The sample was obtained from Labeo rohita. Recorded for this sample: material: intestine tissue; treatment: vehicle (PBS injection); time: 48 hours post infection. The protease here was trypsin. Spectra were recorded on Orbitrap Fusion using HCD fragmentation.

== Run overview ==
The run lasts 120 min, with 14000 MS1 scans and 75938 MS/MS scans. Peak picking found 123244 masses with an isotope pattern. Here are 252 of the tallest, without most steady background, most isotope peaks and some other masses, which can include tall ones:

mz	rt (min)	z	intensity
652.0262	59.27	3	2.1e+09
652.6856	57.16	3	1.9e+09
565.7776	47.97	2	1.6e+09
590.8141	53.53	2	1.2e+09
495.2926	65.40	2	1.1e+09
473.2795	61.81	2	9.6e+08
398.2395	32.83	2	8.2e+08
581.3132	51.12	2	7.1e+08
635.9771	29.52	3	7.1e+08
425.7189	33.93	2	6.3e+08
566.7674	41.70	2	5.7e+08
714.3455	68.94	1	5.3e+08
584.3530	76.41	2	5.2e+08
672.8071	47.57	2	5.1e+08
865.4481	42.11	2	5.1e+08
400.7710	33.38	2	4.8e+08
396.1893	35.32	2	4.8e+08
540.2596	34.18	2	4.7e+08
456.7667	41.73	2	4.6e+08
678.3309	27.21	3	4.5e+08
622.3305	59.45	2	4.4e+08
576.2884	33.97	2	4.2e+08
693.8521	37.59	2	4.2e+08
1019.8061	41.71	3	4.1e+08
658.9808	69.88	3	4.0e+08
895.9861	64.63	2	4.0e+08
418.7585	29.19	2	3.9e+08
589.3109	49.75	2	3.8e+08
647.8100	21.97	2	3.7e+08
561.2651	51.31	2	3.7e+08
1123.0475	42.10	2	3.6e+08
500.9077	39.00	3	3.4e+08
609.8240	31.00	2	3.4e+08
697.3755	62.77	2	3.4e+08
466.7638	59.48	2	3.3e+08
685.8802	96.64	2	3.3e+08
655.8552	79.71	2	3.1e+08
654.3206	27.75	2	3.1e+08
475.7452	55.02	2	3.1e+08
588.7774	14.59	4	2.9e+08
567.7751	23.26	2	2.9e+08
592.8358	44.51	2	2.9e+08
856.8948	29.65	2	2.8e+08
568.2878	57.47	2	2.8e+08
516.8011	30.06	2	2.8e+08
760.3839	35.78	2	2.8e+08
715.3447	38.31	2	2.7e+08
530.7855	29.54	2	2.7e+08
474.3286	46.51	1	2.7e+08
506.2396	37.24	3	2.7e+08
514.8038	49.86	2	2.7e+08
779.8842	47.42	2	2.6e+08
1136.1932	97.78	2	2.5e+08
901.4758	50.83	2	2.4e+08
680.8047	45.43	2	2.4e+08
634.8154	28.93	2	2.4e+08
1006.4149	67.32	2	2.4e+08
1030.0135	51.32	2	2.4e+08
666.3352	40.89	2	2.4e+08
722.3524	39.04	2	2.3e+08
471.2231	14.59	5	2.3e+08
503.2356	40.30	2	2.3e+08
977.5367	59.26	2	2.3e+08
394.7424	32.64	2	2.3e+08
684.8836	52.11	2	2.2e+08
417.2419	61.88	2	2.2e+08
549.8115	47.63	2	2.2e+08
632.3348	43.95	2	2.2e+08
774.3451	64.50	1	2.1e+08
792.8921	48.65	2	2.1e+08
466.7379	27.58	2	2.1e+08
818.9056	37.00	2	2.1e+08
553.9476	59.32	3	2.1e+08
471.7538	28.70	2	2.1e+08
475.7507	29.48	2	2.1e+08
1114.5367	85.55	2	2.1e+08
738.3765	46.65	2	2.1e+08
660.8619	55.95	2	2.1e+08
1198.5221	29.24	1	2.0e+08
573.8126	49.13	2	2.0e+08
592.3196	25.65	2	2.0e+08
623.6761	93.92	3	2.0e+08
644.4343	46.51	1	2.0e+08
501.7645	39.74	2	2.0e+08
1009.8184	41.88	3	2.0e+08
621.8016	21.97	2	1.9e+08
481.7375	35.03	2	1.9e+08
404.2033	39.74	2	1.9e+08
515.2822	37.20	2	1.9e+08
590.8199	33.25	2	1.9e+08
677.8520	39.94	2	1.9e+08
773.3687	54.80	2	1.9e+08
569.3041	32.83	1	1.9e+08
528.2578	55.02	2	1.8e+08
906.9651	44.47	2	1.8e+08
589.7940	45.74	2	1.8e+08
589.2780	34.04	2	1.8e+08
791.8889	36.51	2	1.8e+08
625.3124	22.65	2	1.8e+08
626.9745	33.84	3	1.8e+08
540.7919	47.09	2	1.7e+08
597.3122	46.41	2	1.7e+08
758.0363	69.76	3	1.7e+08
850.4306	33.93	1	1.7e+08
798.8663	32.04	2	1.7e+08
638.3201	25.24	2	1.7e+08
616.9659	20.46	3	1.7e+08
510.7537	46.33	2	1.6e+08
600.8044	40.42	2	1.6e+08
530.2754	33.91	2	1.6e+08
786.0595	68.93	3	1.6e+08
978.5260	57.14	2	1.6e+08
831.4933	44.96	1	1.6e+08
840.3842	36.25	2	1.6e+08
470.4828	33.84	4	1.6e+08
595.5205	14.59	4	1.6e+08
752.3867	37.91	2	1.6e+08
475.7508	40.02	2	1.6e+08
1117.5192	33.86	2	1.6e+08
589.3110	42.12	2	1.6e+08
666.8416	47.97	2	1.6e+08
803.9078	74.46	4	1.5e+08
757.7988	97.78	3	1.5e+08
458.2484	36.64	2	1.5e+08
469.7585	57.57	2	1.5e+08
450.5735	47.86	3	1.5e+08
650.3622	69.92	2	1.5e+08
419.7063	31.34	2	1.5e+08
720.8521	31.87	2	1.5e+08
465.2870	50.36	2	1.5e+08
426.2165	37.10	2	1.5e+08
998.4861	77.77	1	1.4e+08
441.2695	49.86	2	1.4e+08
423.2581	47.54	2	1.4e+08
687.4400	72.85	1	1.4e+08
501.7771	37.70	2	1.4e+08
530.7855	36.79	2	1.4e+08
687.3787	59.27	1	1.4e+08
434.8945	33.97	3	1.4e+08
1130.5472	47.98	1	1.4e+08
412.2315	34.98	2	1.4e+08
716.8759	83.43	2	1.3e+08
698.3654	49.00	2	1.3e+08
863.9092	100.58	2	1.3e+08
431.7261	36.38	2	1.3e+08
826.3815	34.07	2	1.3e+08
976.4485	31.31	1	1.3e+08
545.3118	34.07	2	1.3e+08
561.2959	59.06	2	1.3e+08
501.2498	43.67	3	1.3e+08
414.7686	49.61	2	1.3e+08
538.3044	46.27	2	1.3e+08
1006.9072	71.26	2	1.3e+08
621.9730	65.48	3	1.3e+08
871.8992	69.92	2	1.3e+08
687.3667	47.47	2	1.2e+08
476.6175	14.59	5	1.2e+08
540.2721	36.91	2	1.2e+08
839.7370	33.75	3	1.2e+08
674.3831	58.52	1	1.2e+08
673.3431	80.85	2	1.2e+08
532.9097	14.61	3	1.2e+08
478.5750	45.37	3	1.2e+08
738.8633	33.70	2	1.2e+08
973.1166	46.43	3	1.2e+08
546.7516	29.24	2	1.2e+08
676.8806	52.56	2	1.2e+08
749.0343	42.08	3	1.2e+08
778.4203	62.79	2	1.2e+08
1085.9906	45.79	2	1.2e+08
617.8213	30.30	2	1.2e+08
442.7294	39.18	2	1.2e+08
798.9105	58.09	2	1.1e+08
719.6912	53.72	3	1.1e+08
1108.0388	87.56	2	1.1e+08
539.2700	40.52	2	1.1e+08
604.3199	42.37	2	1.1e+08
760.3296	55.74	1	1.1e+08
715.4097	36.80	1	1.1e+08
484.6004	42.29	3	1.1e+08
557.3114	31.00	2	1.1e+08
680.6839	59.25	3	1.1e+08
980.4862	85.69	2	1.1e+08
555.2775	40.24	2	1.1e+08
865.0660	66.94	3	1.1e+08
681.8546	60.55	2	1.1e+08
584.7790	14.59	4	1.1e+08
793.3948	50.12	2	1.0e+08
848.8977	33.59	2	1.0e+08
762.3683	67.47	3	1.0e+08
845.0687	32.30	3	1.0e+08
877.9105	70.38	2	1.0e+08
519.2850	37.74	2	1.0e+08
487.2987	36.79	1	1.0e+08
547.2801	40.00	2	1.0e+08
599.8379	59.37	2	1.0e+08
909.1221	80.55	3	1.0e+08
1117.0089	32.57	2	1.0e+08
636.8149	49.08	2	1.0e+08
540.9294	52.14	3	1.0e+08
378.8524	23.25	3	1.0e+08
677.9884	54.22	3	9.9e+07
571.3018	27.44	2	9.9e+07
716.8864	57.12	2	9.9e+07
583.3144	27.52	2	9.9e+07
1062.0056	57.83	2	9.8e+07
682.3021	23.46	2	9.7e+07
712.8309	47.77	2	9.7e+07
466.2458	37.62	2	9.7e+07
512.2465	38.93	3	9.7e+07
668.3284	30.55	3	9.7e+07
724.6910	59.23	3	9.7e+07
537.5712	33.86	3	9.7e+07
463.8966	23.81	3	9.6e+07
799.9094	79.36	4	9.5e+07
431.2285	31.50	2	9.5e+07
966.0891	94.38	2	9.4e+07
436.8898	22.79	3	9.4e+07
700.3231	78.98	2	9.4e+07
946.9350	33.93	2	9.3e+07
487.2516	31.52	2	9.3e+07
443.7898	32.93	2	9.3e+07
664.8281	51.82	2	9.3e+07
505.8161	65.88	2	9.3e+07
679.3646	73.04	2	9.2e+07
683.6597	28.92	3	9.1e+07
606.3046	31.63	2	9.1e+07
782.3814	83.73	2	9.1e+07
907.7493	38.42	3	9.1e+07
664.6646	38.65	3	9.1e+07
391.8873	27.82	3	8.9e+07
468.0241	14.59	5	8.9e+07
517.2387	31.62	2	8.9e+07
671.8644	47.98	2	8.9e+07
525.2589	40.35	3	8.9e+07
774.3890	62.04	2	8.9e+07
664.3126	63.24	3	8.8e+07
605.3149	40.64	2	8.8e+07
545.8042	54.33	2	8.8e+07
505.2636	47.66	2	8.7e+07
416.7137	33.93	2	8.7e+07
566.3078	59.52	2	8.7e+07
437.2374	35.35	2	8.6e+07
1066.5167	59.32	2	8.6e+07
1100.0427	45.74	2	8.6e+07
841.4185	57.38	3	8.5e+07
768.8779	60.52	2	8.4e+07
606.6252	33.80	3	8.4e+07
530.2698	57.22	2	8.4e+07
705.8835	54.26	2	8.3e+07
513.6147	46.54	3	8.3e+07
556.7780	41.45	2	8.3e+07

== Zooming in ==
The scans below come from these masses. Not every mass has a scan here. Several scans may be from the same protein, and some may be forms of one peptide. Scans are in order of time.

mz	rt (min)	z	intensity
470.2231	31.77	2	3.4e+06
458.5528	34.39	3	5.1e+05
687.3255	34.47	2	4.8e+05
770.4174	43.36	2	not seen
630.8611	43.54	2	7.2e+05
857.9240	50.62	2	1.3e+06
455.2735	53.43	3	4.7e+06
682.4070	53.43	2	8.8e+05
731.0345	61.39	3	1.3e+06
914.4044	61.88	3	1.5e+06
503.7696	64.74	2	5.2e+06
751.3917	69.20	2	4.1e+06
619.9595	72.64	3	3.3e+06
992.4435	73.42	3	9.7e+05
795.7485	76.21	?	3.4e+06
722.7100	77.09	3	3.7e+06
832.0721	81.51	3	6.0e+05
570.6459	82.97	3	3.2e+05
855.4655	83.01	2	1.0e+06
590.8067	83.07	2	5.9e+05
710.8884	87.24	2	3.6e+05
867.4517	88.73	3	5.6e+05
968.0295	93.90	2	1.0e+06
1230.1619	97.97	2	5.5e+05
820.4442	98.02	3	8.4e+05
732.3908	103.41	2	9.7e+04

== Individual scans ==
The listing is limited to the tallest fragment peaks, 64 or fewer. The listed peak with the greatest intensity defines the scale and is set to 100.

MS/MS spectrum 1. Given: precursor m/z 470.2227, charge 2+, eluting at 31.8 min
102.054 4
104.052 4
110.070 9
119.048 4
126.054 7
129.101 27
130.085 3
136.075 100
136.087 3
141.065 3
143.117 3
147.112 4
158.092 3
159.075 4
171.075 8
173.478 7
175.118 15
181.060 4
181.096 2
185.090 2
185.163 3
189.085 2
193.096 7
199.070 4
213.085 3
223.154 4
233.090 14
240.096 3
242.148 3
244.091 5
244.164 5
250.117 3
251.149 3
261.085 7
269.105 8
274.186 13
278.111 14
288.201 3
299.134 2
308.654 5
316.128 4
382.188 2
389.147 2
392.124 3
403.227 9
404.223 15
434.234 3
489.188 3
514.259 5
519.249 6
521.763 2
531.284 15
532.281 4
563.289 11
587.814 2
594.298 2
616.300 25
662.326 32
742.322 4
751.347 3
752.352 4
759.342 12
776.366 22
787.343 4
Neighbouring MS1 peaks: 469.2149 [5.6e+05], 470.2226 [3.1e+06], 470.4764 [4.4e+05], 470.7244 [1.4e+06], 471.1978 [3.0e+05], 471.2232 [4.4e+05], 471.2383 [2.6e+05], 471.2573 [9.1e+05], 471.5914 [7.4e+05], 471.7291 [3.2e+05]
Ion assignments: y1 +R = 175.12, y2 +V = 274.19, y3 +E = 403.23, y4 +Q = 531.28, y5 +M = 662.33, y6 +N = 776.37, b2 +YN = 278.11, y1-17 = 158.09, y4-17 = 514.26, y6-17 = 759.34, b2-17 = 261.09, b3-17 = 392.12, a2 = 250.12, internal-MQE = 389.15, imm E = 102.05, imm M = 104.05, imm Y = 136.08
What it could be:
  YNMQEVR: 0.99

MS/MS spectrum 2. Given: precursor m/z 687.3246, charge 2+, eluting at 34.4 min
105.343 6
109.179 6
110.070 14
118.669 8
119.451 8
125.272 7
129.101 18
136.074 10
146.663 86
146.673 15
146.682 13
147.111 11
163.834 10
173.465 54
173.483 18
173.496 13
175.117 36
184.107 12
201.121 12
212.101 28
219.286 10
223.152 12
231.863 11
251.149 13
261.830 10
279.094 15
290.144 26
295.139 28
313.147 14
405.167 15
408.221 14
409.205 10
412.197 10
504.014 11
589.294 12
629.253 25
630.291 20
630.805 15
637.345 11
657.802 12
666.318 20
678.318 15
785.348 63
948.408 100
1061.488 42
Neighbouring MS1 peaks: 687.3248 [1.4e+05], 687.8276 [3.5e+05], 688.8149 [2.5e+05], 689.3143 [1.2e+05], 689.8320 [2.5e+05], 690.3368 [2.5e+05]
Ion assignments: y1 +R = 175.12, y2 +D = 290.14, y3 +D = 405.17, y5 +SH = 629.25, y7 +GV = 785.35, y8 +Y = 948.41, y9 +L = 1061.49, y11^2 +PT = 630.29, b2 +NP = 212.10, b3 +T = 313.15, b5 +LY = 589.29, b3-18 = 295.14, b4-18 = 408.22, b4-17 = 409.21, a2 = 184.11, precursor-18^2 = 678.32, imm H = 110.07, imm Y = 136.07
What it could be:
  NPTLYGVSHDDR: 0.99

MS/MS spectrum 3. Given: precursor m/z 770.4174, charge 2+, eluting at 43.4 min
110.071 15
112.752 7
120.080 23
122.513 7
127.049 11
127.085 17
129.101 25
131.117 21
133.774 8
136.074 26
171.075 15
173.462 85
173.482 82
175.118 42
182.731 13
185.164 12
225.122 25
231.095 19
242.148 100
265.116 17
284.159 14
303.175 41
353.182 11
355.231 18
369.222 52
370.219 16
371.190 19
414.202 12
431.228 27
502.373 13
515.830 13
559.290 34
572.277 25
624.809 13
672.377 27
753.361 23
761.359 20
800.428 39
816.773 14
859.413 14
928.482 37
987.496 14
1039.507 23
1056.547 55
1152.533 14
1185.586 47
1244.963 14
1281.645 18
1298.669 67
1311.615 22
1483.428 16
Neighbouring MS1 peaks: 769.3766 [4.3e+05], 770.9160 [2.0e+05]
Ion assignments: y1 +R = 175.12, y2 +Q = 303.18, y3 +Q = 431.23, y4 +Q = 559.29, y5 +L = 672.38, y6 +Q = 800.43, y7 +Q = 928.48, y8 +Q = 1056.55, y9 +E = 1185.59, y10 +L = 1298.67, b2 +LQ = 242.15, b3 +L = 355.23, y3-17 = 414.20, y10-17 = 1281.65, b2-17 = 225.12, internal-QLE-18 = 353.18, internal-QLE = 371.19
What it could be:
  LQLEQQQLQQQR: 0.99

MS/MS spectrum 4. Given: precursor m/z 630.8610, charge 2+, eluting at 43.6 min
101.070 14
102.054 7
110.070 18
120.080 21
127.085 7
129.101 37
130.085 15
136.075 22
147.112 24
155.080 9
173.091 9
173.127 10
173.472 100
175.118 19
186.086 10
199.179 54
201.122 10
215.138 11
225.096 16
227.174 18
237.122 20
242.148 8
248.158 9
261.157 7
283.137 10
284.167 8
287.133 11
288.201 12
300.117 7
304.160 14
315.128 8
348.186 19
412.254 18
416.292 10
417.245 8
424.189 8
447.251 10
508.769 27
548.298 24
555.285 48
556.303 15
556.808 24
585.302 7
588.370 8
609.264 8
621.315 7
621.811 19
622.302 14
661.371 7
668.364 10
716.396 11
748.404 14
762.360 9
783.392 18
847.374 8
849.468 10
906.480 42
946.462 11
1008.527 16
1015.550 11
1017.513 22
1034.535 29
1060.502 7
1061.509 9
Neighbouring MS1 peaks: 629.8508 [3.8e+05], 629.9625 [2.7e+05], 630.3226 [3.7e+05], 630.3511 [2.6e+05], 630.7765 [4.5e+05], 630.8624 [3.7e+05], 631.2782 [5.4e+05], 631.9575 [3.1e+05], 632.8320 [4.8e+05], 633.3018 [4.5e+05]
Ion assignments: y1 +K = 147.11, y2 +N = 261.16, y3 +S = 348.19, y4 +V = 447.25, y5 +T = 548.30, y6 +I = 661.37, y7 +S = 748.40, y8 +T = 849.47, y9 +G = 906.48, y10 +Q = 1034.54, b2 +LI = 227.17, b4 +QG = 412.25, y1-18 = 129.10, y1-17 = 130.09, y10-17 = 1017.51, y10-18^2 = 508.77, a2 = 199.18, internal-QGT = 287.13, imm Q = 101.07
What it could be:
  LIQGTSITVSNK: 0.99

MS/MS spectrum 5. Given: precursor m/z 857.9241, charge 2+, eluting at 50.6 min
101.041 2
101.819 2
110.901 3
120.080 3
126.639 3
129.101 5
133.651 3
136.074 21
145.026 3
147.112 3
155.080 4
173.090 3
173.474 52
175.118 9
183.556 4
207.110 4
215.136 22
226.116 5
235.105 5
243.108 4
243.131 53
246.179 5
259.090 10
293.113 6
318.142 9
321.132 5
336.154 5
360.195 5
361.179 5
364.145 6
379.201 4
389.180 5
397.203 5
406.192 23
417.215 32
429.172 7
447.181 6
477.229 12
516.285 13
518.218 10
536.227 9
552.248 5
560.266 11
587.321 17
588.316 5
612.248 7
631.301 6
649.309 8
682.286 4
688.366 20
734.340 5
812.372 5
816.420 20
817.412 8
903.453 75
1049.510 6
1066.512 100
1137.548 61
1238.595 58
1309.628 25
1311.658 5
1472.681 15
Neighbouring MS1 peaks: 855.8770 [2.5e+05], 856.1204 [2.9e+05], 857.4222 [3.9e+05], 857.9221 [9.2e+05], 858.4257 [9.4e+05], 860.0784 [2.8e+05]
Ion assignments: y1 +R = 175.12, y3 +GQ = 360.20, y4 +G = 417.22, y5 +V = 516.29, y6 +A = 587.32, y7 +T = 688.37, y8 +Q = 816.42, y9 +S = 903.45, y10 +Y = 1066.51, y11 +A = 1137.55, y12 +T = 1238.60, y13 +A = 1309.63, y14 +Y = 1472.68, b2 +IE = 243.13, b3 +Y = 406.19, b4 +A = 477.23, b6 +TA = 649.31, b7 +Y = 812.37, b5-18 = 560.27, b6-18 = 631.30, a2 = 215.14, internal-AT-18 = 155.08, internal-AT = 173.09, internal-YA-28 = 207.11, internal-YA = 235.11, internal-GGQ = 243.11, internal-EYA = 364.15, imm Y = 136.07
What it could be:
  IEYATAYSQTAVGGQR: 0.99

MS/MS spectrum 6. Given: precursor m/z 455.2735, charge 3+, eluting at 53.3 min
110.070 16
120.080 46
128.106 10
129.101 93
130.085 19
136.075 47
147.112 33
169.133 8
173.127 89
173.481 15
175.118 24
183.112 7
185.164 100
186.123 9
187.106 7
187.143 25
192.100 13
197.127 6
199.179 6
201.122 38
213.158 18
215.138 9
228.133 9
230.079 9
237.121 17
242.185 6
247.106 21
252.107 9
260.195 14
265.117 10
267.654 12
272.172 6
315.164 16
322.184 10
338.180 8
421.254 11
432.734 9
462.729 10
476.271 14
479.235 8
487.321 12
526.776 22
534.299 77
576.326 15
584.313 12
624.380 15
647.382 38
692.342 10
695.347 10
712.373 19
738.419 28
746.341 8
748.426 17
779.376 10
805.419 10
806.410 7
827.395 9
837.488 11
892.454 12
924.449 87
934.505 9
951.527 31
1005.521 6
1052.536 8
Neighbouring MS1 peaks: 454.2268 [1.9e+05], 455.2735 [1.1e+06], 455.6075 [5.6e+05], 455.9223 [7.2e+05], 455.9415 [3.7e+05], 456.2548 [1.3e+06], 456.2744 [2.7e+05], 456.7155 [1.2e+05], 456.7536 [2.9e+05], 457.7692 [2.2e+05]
Ion assignments: y1 +K = 147.11, y2 +L = 260.20, y3^2 +L = 187.14, y4 +N = 487.32, y5 +H = 624.38, y6 +N = 738.42, y7 +V = 837.49, y8 +N = 951.53, y8^2 = 476.27, y10^2 +SL = 576.33, b2 +LV = 213.16, y1-18 = 129.10, y1-17 = 130.09, y2-18 = 242.19, y8-17 = 934.51, a2 = 185.16, internal-SLN = 315.16, internal-NHNL = 479.24, imm H = 110.07
What it could be:
  LVSLNVNHNLLK: 0.99

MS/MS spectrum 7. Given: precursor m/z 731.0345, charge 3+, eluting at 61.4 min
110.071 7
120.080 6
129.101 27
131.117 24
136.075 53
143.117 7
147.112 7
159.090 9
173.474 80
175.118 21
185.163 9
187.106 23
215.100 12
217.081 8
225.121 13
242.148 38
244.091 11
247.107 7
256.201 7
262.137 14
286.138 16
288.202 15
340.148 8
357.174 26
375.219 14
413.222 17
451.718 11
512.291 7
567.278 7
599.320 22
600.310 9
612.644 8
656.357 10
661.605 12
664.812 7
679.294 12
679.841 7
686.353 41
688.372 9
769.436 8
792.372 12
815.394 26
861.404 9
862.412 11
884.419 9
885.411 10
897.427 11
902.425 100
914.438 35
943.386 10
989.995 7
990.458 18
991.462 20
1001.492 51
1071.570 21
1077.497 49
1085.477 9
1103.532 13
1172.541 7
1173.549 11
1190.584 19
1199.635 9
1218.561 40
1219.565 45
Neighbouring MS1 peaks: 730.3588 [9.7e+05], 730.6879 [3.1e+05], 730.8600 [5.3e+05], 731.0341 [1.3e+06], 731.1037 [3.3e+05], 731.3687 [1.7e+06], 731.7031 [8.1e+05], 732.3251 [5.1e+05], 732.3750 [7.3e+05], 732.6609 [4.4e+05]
Ion assignments: y1 +R = 175.12, y3 +TH = 413.22, y4 +V = 512.29, y5 +S = 599.32, y6 +S = 686.35, y7 +E = 815.39, y8 +S = 902.43, y8^2 = 451.72, y9 +V = 1001.49, b2 +DV = 215.10, b3 +A = 286.14, b6 +LKE = 656.36, b8 +EE = 914.44, b9 +Y = 1077.50, b10 +I = 1190.58, y8-18 = 884.42, b10-17 = 1173.55, b12-18^2 = 679.84, a2 = 187.11, internal-SE = 217.08, imm H = 110.07, imm Y = 136.08
What it could be:
  DVALKEEEYIVSESSVTHR: 0.99

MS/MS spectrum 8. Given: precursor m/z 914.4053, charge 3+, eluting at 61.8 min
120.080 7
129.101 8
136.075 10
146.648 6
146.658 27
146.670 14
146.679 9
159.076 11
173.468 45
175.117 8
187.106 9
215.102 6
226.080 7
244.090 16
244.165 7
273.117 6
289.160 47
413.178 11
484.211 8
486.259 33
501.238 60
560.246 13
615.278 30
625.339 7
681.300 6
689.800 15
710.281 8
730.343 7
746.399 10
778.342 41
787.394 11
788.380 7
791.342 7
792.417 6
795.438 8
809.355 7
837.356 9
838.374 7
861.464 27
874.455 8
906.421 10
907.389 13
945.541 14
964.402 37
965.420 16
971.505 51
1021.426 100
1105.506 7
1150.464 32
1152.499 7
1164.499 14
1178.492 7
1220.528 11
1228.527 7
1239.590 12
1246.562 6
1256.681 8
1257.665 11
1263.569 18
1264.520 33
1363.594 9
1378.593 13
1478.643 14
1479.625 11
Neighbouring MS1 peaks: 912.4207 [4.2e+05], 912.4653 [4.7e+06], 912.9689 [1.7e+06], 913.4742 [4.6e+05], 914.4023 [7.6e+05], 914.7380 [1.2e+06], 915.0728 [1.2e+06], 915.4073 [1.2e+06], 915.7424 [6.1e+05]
Ion assignments: y1 +R = 175.12, y3 +GG = 289.16, y5 +PD = 501.24, y6 +N = 615.28, y7 +Y = 778.34, y8 +E = 907.39, y9 +G = 964.40, y10 +G = 1021.43, y11 +E = 1150.46, y12 +N = 1264.52, y13 +V = 1363.59, b2 +GT = 159.08, b4 +GG = 273.12, b12 = 1164.50, b13 +V = 1263.57, b14 +D = 1378.59, b14^2 = 689.80, y5-17 = 484.21, y16-17^2 = 837.36, b6-18 = 413.18, b7-18 = 560.25, b13-17 = 1246.56, b14-17^2 = 681.30, b15-18^2 = 730.34, internal-VD-28 = 187.11, internal-VD = 215.10, internal-NE-18 = 226.08, internal-NE = 244.09, imm F = 120.08, imm Y = 136.08
What it could be:
  GTGGGTFDDKDLVDVNEGGEYNPDGGR: 0.99

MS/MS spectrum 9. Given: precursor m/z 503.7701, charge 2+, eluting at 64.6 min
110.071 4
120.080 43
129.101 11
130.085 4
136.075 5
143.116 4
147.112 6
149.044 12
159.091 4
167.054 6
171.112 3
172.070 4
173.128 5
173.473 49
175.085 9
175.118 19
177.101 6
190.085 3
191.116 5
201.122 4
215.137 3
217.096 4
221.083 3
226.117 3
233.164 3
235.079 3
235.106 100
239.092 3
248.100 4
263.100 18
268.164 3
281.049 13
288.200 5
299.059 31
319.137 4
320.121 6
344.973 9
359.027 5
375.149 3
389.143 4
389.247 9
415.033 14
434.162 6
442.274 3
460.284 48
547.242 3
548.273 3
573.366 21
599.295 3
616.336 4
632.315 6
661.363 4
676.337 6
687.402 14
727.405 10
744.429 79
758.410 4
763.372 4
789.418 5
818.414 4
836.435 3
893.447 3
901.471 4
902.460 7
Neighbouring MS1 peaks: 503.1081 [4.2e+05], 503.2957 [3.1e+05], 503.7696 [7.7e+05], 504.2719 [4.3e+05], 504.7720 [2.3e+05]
Ion assignments: y1 +R = 175.12, y2 +L = 288.20, y3 +T = 389.25, y4 +A = 460.28, y5 +I = 573.37, y6 +N = 687.40, y7 +G = 744.43, b2 +DF = 263.10, b3 +G = 320.12, b4 +N = 434.16, b5 +I = 547.24, y4-18 = 442.27, y7-17 = 727.41, a2 = 235.11, internal-GN = 172.07, internal-TL = 215.14, internal-FGN = 319.14, imm F = 120.08
What it could be:
  DFGNIATLR: 0.99

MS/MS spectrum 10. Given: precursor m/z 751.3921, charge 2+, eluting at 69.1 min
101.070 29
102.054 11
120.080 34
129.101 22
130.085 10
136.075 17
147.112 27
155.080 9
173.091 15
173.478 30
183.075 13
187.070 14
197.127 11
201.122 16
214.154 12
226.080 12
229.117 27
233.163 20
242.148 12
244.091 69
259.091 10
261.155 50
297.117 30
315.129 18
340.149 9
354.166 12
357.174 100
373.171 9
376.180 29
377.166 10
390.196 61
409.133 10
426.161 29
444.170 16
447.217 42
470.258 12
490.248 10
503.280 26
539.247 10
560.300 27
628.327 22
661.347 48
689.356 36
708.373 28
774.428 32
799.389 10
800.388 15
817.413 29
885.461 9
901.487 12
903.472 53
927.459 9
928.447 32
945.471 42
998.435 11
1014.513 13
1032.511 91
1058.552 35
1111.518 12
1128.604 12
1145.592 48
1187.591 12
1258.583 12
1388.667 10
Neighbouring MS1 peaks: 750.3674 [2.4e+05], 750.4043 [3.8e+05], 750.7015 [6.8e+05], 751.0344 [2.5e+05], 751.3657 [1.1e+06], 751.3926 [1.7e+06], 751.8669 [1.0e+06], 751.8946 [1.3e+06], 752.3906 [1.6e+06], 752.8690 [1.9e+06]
Ion assignments: y1 +K = 147.11, y2 +N = 261.16, y3 +D = 376.18, y4 +A = 447.22, y5 +L = 560.30, y6 +T = 661.35, y7 +L = 774.43, y8 +E = 903.47, y9 +E = 1032.51, y10 +L = 1145.59, b2 +LD = 229.12, b3 +Q = 357.17, b4 +L = 470.26, y1-18 = 129.10, y1-17 = 130.09, y8-18 = 885.46, y11-18^2 = 628.33, b3-17 = 340.15, a2 = 201.12, internal-AD = 187.07, internal-QL-28 = 214.15, internal-QL = 242.15, internal-DQ = 244.09, internal-EE = 259.09, imm Q = 101.07, imm E = 102.05
What it could be:
  LDQLEELTLADNK: 0.99
Likely interfering peptide: EANELQQWINEK/2 at m/z 751.37, with b3 = 315.13, y3 = 390.20, b4 = 444.17, y4 = 503.28, y5 = 689.36, y6 = 817.41, y7 = 945.47, y8 = 1058.55, y9 = 1187.59

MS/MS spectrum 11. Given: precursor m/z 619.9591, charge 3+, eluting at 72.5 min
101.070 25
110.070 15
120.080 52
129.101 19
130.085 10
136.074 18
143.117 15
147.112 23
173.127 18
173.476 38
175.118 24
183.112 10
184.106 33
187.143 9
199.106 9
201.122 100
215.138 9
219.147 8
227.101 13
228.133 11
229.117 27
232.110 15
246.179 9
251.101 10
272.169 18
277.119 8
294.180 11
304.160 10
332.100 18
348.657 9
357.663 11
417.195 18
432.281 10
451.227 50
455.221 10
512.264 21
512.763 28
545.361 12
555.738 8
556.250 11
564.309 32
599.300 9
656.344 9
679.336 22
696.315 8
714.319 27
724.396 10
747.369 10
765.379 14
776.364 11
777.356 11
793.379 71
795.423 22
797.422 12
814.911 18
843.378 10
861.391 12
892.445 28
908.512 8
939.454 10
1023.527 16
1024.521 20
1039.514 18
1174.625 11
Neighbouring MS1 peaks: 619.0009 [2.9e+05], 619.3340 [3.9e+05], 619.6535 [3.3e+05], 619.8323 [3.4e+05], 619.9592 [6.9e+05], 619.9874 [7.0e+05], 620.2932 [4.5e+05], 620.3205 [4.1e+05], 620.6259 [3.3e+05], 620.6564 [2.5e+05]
Ion assignments: -
What it could be: unassigned

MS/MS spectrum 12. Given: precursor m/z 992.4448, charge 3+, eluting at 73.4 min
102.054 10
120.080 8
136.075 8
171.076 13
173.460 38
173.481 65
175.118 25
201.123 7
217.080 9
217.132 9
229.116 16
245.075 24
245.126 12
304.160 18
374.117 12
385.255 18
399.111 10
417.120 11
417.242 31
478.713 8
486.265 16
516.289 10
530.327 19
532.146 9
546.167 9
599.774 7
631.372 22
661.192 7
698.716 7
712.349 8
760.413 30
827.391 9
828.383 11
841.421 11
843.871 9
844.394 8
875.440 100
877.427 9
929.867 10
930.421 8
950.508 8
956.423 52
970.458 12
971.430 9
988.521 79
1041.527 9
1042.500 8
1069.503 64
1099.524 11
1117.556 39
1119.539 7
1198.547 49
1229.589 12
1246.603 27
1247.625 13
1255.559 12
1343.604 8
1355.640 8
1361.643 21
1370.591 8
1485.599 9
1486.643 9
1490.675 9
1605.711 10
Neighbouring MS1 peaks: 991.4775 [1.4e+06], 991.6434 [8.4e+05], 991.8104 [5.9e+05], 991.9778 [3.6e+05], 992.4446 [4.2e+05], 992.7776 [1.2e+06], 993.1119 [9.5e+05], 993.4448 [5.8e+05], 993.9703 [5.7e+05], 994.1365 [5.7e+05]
Ion assignments: y1 +R = 175.12, y2 +E = 304.16, y3 +L = 417.24, y4 +L = 530.33, y5 +T = 631.37, y6 +E = 760.41, y7 +D = 875.44, y8 +L = 988.52, y9 +E = 1117.56, y10 +E = 1246.60, y11 +D = 1361.64, y12 +E = 1490.68, y13 +D = 1605.71, b2 +VE = 229.12, b4 +TR = 486.27, b6 +PE = 712.35, b7 +D = 827.39, b8 +E = 956.42, b8^2 = 478.71, b9 +I = 1069.50, b10 +E = 1198.55, b10^2 = 599.77, b11 +G = 1255.56, b12 +D = 1370.59, b13 +D = 1485.60, b16^2 +EDE = 929.87, y10-17 = 1229.59, y11-18 = 1343.60, a2 = 201.12, internal-ED-28 = 217.08, internal-ED = 245.08, internal-EDE = 374.12, internal-EGDD = 417.12, imm E = 102.05
What it could be:
  VETRPEDEIEGDDEDEELDETLLER: 0.99

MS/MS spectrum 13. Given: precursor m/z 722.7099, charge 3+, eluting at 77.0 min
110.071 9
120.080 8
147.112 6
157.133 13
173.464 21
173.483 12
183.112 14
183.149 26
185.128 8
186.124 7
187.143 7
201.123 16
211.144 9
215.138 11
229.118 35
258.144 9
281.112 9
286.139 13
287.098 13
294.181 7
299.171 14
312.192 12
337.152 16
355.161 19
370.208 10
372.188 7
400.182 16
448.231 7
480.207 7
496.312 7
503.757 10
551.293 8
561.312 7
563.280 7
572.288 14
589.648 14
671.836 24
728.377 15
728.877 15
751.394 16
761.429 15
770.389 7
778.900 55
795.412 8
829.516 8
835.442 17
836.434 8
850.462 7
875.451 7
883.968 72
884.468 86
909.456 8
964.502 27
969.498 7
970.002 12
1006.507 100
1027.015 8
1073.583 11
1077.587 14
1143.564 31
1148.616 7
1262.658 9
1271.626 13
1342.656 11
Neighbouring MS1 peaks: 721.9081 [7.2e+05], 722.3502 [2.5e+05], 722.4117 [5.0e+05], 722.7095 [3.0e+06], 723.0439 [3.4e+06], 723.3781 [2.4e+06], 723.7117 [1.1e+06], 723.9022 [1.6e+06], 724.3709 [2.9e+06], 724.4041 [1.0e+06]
Ion assignments: y3 +C(cam)LR = 448.23, y4 +I = 561.31, y6 +SF = 795.41, y7 +N = 909.46, y8 +P = 1006.51, y8^2 = 503.76, y9 +H = 1143.56, y9^2 = 572.29, y10 +Q = 1271.63, y11 +A = 1342.66, y11^2 = 671.84, y12^2 +L = 728.38, y13^2 +T = 778.90, y14^2 +I = 835.44, y15^2 +P = 883.97, y17^2 +GN = 969.50, y18^2 +D = 1027.02, b2 +LD = 229.12, b3 +G = 286.14, b4 +N = 400.18, y9-18^2 = 563.28, y13-17^2 = 770.39, y15-17^2 = 875.45, b5-17 = 480.21, a2 = 201.12, a3 = 258.14, a4 = 372.19, internal-LA-28 = 157.13, internal-PI-28 = 183.15, internal-LA = 185.13, internal-IT-28 = 187.14, internal-PI = 211.14, internal-IT = 215.14, internal-DGN = 287.10, internal-PIT-18 = 294.18, internal-PIT = 312.19, internal-PITLA = 496.31, imm H = 110.07, imm F = 120.08, y12^2 isotope = 728.88, y15^2 isotope = 884.47, y17^2 isotope = 970.00
What it could be:
  LDGNPITLAQHPNSFIC(cam)LR: 0.99

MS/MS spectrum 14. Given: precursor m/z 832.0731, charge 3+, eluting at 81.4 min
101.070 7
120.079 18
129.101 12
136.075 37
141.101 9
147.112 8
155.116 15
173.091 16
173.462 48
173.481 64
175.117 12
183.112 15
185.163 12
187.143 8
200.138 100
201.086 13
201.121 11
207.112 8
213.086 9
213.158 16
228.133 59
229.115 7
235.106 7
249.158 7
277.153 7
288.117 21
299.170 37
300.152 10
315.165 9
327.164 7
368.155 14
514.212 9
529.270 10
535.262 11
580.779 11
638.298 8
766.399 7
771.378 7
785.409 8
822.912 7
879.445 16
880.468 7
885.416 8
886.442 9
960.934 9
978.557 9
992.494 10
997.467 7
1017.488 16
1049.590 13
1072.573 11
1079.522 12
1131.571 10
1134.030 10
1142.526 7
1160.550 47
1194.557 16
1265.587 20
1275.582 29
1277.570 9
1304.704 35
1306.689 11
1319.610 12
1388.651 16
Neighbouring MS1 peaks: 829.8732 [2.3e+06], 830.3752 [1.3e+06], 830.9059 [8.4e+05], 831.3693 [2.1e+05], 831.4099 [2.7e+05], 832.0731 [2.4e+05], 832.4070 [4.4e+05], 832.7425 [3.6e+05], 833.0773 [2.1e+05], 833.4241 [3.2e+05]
Ion assignments: y1 +K = 147.11, y7 = 785.41, y10 +PYD = 1160.55, y10^2 = 580.78, y11 +D = 1275.58, y11^2 = 638.30, y12 +I = 1388.65, y20^2 = 1134.03, b2 +NI = 228.13, b3 +A = 299.17, y1-18 = 129.10, y2-17 = 201.12, a2 = 200.14, imm Y = 136.08
What it could be:
  NIAYLDDSTLIDPYDHISETAK: 0.90
Likely interfering peptide: TADAPSAAVLTVYLDR/2 at m/z 831.94, with b2 = 173.09, y1 = 175.12, b3 = 288.12, y6 = 766.40, y8 = 978.56, y9 = 1049.59, y12 = 1304.70

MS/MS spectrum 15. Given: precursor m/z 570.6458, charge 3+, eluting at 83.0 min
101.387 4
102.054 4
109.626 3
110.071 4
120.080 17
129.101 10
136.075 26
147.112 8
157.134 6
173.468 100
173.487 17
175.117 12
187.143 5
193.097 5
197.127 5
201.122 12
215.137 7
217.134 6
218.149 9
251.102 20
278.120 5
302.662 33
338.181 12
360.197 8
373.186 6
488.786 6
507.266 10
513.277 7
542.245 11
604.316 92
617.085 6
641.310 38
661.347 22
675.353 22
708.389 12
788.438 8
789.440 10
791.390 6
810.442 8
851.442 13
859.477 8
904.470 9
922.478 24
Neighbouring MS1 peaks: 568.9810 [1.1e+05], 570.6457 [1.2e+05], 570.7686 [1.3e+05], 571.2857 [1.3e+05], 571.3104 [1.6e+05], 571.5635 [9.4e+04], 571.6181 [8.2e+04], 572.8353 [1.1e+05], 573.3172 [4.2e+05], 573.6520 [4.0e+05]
Ion assignments: y1 +R = 175.12, y3 +QG = 360.20, y4 +F = 507.27, y5 +P = 604.32, y5^2 = 302.66, y6 +A = 675.35, y6^2 = 338.18, y7 +I = 788.44, y8 +A = 859.48, b5 = 542.25, b6 +V = 641.31, b8 +PL = 851.44, b9 +A = 922.48, b9-18 = 904.47, internal-PV = 197.13, internal-PFQ = 373.19, imm E = 102.05, imm F = 120.08
What it could be:
  TPVEDVPLAIAPFQGR: 0.99

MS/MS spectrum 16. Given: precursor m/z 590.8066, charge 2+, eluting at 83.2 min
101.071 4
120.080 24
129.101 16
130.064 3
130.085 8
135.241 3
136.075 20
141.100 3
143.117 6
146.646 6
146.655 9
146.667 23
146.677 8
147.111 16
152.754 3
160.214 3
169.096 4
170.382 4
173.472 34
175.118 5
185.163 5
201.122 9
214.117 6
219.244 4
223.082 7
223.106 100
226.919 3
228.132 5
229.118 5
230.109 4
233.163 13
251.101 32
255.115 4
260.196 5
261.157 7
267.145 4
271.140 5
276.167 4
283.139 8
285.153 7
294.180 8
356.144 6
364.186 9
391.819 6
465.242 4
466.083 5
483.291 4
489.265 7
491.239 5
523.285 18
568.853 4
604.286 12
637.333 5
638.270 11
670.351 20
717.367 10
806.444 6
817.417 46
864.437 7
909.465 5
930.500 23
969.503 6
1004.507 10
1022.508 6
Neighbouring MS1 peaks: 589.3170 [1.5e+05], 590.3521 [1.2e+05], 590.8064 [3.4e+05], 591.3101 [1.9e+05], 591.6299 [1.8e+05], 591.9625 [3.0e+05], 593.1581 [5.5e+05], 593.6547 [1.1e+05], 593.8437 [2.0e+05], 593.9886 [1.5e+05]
Ion assignments: y1 +K = 147.11, y2 +F = 294.18, y4 +TQ = 523.29, y5 +F = 670.35, y6 +F = 817.42, y7 +L = 930.50, b2 +SY = 251.10, b3 +L = 364.19, y1-18 = 129.10, y1-17 = 130.09, y2-18 = 276.17, a2 = 223.11, internal-LF-28 = 233.16, internal-LF = 261.16, imm Q = 101.07, imm F = 120.08, imm Y = 136.08
What it could be:
  SYLFFTQFK: 0.99

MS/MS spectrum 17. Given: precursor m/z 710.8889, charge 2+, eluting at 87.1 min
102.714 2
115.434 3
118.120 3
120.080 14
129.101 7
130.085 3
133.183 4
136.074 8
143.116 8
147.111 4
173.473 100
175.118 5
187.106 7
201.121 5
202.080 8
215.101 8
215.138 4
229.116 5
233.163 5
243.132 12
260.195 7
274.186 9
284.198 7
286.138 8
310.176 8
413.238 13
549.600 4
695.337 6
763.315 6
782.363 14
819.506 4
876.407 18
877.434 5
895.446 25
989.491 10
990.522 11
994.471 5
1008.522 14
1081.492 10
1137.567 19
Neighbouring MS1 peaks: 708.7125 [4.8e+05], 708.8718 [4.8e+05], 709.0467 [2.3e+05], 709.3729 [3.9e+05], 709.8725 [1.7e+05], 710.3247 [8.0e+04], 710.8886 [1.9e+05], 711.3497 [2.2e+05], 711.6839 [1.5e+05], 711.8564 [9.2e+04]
Ion assignments: y1 +K = 147.11, y2 +Y = 310.18, y6 = 695.34, y7 +S = 782.36, y8 +I = 895.45, y9 +I = 1008.52, y10 +E = 1137.57, b3 +GLI = 284.20, b4 +E = 413.24, y1-18 = 129.10, y1-17 = 130.09, y8-18 = 877.43, y9-18 = 990.52, a2 = 143.12, imm Y = 136.07
What it could be:
  GLIEIISNAAEYK: 0.99

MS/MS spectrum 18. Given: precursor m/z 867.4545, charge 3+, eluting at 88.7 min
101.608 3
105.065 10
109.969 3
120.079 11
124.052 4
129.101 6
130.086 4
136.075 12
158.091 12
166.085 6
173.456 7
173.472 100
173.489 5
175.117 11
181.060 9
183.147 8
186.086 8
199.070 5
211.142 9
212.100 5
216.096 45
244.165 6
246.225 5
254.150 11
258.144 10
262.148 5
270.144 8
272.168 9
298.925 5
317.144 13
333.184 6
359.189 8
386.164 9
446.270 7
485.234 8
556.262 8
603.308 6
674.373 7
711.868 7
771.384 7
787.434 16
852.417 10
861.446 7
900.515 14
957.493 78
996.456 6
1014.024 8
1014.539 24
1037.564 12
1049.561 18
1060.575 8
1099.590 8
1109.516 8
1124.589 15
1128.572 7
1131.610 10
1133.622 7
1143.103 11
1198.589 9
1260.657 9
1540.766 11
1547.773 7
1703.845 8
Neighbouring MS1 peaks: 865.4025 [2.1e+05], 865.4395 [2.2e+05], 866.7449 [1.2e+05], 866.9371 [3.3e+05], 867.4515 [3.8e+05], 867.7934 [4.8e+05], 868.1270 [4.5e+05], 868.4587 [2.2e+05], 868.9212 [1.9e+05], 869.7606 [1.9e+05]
Ion assignments: y1 +R = 175.12, y5 = 603.31, y7 +AL = 787.43, y8 +L = 900.52, y9 +H = 1037.56, y10 +S = 1124.59, y14 = 1540.77, y15 +Y = 1703.85, y15^2 = 852.42, y17^2 +PI = 957.49, y18^2 +L = 1014.02, y19^2 +A = 1049.56, b2 +SQ = 216.10, b3 +T = 317.14, b10 = 1060.58, y1-17 = 158.09, y13-17^2 = 711.87, y21-18^2 = 1133.62, b2-17 = 199.07, b4-18 = 386.16, b5-18 = 485.23, b6-18 = 556.26, precursor-18^3 = 861.45, internal-LP-28 = 183.15, internal-LP = 211.14, internal-SVA = 258.14, internal-TSVA = 359.19, imm Y = 136.08
What it could be:
  SQTSVALPIYTSDLSHLALVEEAR: 0.99

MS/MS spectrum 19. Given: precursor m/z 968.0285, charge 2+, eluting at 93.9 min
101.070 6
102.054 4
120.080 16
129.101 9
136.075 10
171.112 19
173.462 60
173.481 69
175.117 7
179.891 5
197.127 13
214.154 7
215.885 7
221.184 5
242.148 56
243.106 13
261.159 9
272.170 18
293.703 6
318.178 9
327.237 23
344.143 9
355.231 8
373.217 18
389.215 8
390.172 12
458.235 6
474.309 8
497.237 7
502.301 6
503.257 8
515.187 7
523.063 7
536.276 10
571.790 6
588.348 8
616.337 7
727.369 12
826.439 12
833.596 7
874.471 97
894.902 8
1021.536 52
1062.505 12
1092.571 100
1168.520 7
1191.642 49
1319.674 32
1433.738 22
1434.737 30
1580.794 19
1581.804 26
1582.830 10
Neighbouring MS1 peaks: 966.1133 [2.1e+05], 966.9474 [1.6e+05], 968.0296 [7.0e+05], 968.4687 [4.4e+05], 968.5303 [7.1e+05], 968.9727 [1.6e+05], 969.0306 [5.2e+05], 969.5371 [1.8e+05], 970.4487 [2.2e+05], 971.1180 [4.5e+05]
Ion assignments: y1 +R = 175.12, y2 +P = 272.17, y3 +T = 373.22, y4 +Y = 536.28, y7 +PLQ = 874.47, y8 +F = 1021.54, y9 +A = 1092.57, y10 +V = 1191.64, y12 +NQ = 1433.74, y13 +F = 1580.79, b2 +LG = 171.11, b3 +A = 242.15, b4 +I = 355.23, b5 +F = 502.30, b6 +N = 616.34, b7-17 = 727.37, b8-17 = 826.44, a3 = 214.15, a4 = 327.24, a6 = 588.35, internal-NQ = 243.11, internal-IF = 261.16, internal-VAF = 318.18, internal-GAIF = 389.22, internal-FNQ = 390.17, internal-IFNQ = 503.26, imm Q = 101.07, imm F = 120.08, imm Y = 136.08, y12 isotope = 1434.74, y13 isotope = 1581.80
What it could be:
  LGAIFNQVAFPLQYTPR: 0.99

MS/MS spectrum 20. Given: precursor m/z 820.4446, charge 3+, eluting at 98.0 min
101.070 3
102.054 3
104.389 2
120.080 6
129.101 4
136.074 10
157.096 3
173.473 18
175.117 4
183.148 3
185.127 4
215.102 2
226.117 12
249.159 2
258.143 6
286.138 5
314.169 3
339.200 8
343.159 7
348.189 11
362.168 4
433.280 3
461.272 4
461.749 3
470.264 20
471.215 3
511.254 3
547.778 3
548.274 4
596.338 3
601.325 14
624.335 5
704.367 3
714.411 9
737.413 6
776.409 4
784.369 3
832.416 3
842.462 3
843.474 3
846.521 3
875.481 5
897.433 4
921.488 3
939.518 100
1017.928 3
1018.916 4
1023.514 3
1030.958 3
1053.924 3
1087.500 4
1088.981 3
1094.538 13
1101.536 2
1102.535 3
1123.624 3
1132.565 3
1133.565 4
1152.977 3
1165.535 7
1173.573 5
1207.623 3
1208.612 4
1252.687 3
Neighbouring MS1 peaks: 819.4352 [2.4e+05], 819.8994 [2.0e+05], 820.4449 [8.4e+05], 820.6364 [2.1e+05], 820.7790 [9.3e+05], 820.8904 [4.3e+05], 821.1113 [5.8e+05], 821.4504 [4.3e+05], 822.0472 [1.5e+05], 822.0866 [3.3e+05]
Ion assignments: y1 +R = 175.12, y5 = 601.33, y6 +L = 714.41, y7 +Q = 842.46, y8 +P = 939.52, y8^2 = 470.26, y10 +AI = 1123.62, y11 +E = 1252.69, b2 +LA = 185.13, b3 +Y = 348.19, b4 +L = 461.27, b5 +Y = 624.34, b6 +L = 737.41, b9 +GDN = 1023.51, b10 +A = 1094.54, b11 +L = 1207.62, y8-17^2 = 461.75, a4 = 433.28, a5 = 596.34, internal-PQ = 226.12, internal-LGD = 286.14, internal-ALE = 314.17, internal-IPQ = 339.20, internal-AYLY = 511.25, imm Q = 101.07, imm E = 102.05, imm Y = 136.07
What it could be:
  LAYLYLGDNALEAIPQLPESLR: 0.99

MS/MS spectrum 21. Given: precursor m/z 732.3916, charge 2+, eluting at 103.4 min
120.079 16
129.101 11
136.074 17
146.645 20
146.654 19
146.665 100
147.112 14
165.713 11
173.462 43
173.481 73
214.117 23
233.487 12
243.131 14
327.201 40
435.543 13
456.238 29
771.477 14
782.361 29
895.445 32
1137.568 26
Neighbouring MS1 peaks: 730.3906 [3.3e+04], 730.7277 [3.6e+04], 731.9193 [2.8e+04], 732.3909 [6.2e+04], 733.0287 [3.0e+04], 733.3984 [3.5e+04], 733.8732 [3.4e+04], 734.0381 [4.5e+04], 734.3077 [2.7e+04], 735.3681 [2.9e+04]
Relative to scan 17, the neutral mass is about 43.01 Da heavier. Shared peaks include scan 17's y1, y7, y8 and y10. Shifted by that mass: that scan's b3 to 327.20, b4 to 456.24.
Ion assignments: y1 +K = 147.11, y7 = 782.36, y8 +I = 895.45, y10 +EI = 1137.57, b2 +(carb)-GL = 214.12, b3 +I = 327.20, b4 +E = 456.24, y1-18 = 129.10, imm Y = 136.07
What it could be:
  (carb)-GLIEIISNAAEYK: 0.85

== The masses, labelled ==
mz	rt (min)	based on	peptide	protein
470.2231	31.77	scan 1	YNMQEVR	Mimecan (A0A498MSQ5)
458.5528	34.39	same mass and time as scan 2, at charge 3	NPTLYGVSHDDR	U5 small nuclear ribonucleoprotein 200 kDa helicase (A0ABQ8MGX1)
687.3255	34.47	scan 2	NPTLYGVSHDDR	U5 small nuclear ribonucleoprotein 200 kDa helicase (A0ABQ8MGX1)
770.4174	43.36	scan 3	LQLEQQQLQQQR	Ribosomal L1 domain-containing protein 1 (A0A498L965)
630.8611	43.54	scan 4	LIQGTSITVSNK	Ribosomal L1 domain-containing protein 1 (A0A498L965)
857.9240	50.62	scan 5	IEYATAYSQTAVGGQR	Myeloid-derived growth factor (A0ABQ8LJH5)
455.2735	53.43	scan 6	LVSLNVNHNLLK	Mimecan (A0A498MSQ5)
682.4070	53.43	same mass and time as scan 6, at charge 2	LVSLNVNHNLLK	Mimecan (A0A498MSQ5)
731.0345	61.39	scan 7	DVALKEEEYIVSESSVTHR	Myeloid-derived growth factor (A0ABQ8LJH5)
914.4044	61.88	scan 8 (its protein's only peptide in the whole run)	GTGGGTFDDKDLVDVNEGGEYNPDGGR	glycogenin glucosyltransferase (A0A498L8S4) (rests on one peptide)
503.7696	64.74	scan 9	DFGNIATLR	Mimecan (A0A498MSQ5)
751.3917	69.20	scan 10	LDQLEELTLADNK	Mimecan (A0A498MSQ5)
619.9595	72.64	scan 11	unlabelled	-
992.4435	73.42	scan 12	VETRPEDEIEGDDEDEELDETLLER	Ribosomal L1 domain-containing protein 1 (A0A498L965)
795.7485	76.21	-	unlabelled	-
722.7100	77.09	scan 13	LDGNPITLAQHPNSFIC(cam)LR	Mimecan (A0A498MSQ5)
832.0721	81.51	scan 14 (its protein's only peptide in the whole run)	NIAYLDDSTLIDPYDHISETAK	Phosphatidylserine synthase (A0ABQ8LTC9) (rests on one peptide)
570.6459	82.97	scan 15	TPVEDVPLAIAPFQGR	Splicing factor 3B subunit 3 (A0A498MBG5)
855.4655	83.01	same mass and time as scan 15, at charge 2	TPVEDVPLAIAPFQGR	Splicing factor 3B subunit 3 (A0A498MBG5)
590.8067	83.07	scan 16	SYLFFTQFK	Myeloid-derived growth factor (A0ABQ8LJH5)
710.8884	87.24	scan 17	GLIEIISNAAEYK	U5 small nuclear ribonucleoprotein 200 kDa helicase (A0ABQ8MGX1)
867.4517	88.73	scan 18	SQTSVALPIYTSDLSHLALVEEAR	Ribosomal L1 domain-containing protein 1 (A0A498L965)
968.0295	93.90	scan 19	LGAIFNQVAFPLQYTPR	Splicing factor 3B subunit 3 (A0A498MBG5)
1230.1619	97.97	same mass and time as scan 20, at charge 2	LAYLYLGDNALEAIPQLPESLR	Mimecan (A0A498MSQ5)
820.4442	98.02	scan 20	LAYLYLGDNALEAIPQLPESLR	Mimecan (A0A498MSQ5)
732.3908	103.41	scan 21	(carb)-GLIEIISNAAEYK	U5 small nuclear ribonucleoprotein 200 kDa helicase (A0ABQ8MGX1)

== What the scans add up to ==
- Scans 1, 6, 9, 10, 13 and 20: 6 peptides of Mimecan (ROHU_022966, A0A498MSQ5). These scans cover residues 135-143, 163-175, 186-197, 212-233 and 261-286 of its 294 residues.
- Scans 2, 17 and 21: 2 peptides of U5 small nuclear ribonucleoprotein 200 kDa helicase (H4Q32_007188, A0ABQ8MGX1). These scans cover residues 929-940 and 1840-1852 of its 2134 residues.
- Scans 3, 4, 12 and 18: 4 peptides of Ribosomal L1 domain-containing protein 1 (ROHU_030156, A0A498L965). These scans cover residues 14-38, 97-108, 956-967 and 1014-1037 of its 1987 residues.
- Scans 5, 7 and 16: 3 peptides of Myeloid-derived growth factor (H4Q32_000809, A0ABQ8LJH5). These scans cover residues 93-101 and 109-143 of its 165 residues.
- Scans 15 and 19: 2 peptides of Splicing factor 3B subunit 3 (ROHU_026405, A0A498MBG5). These scans cover residues 770-786 and 943-958 of its 1184 residues.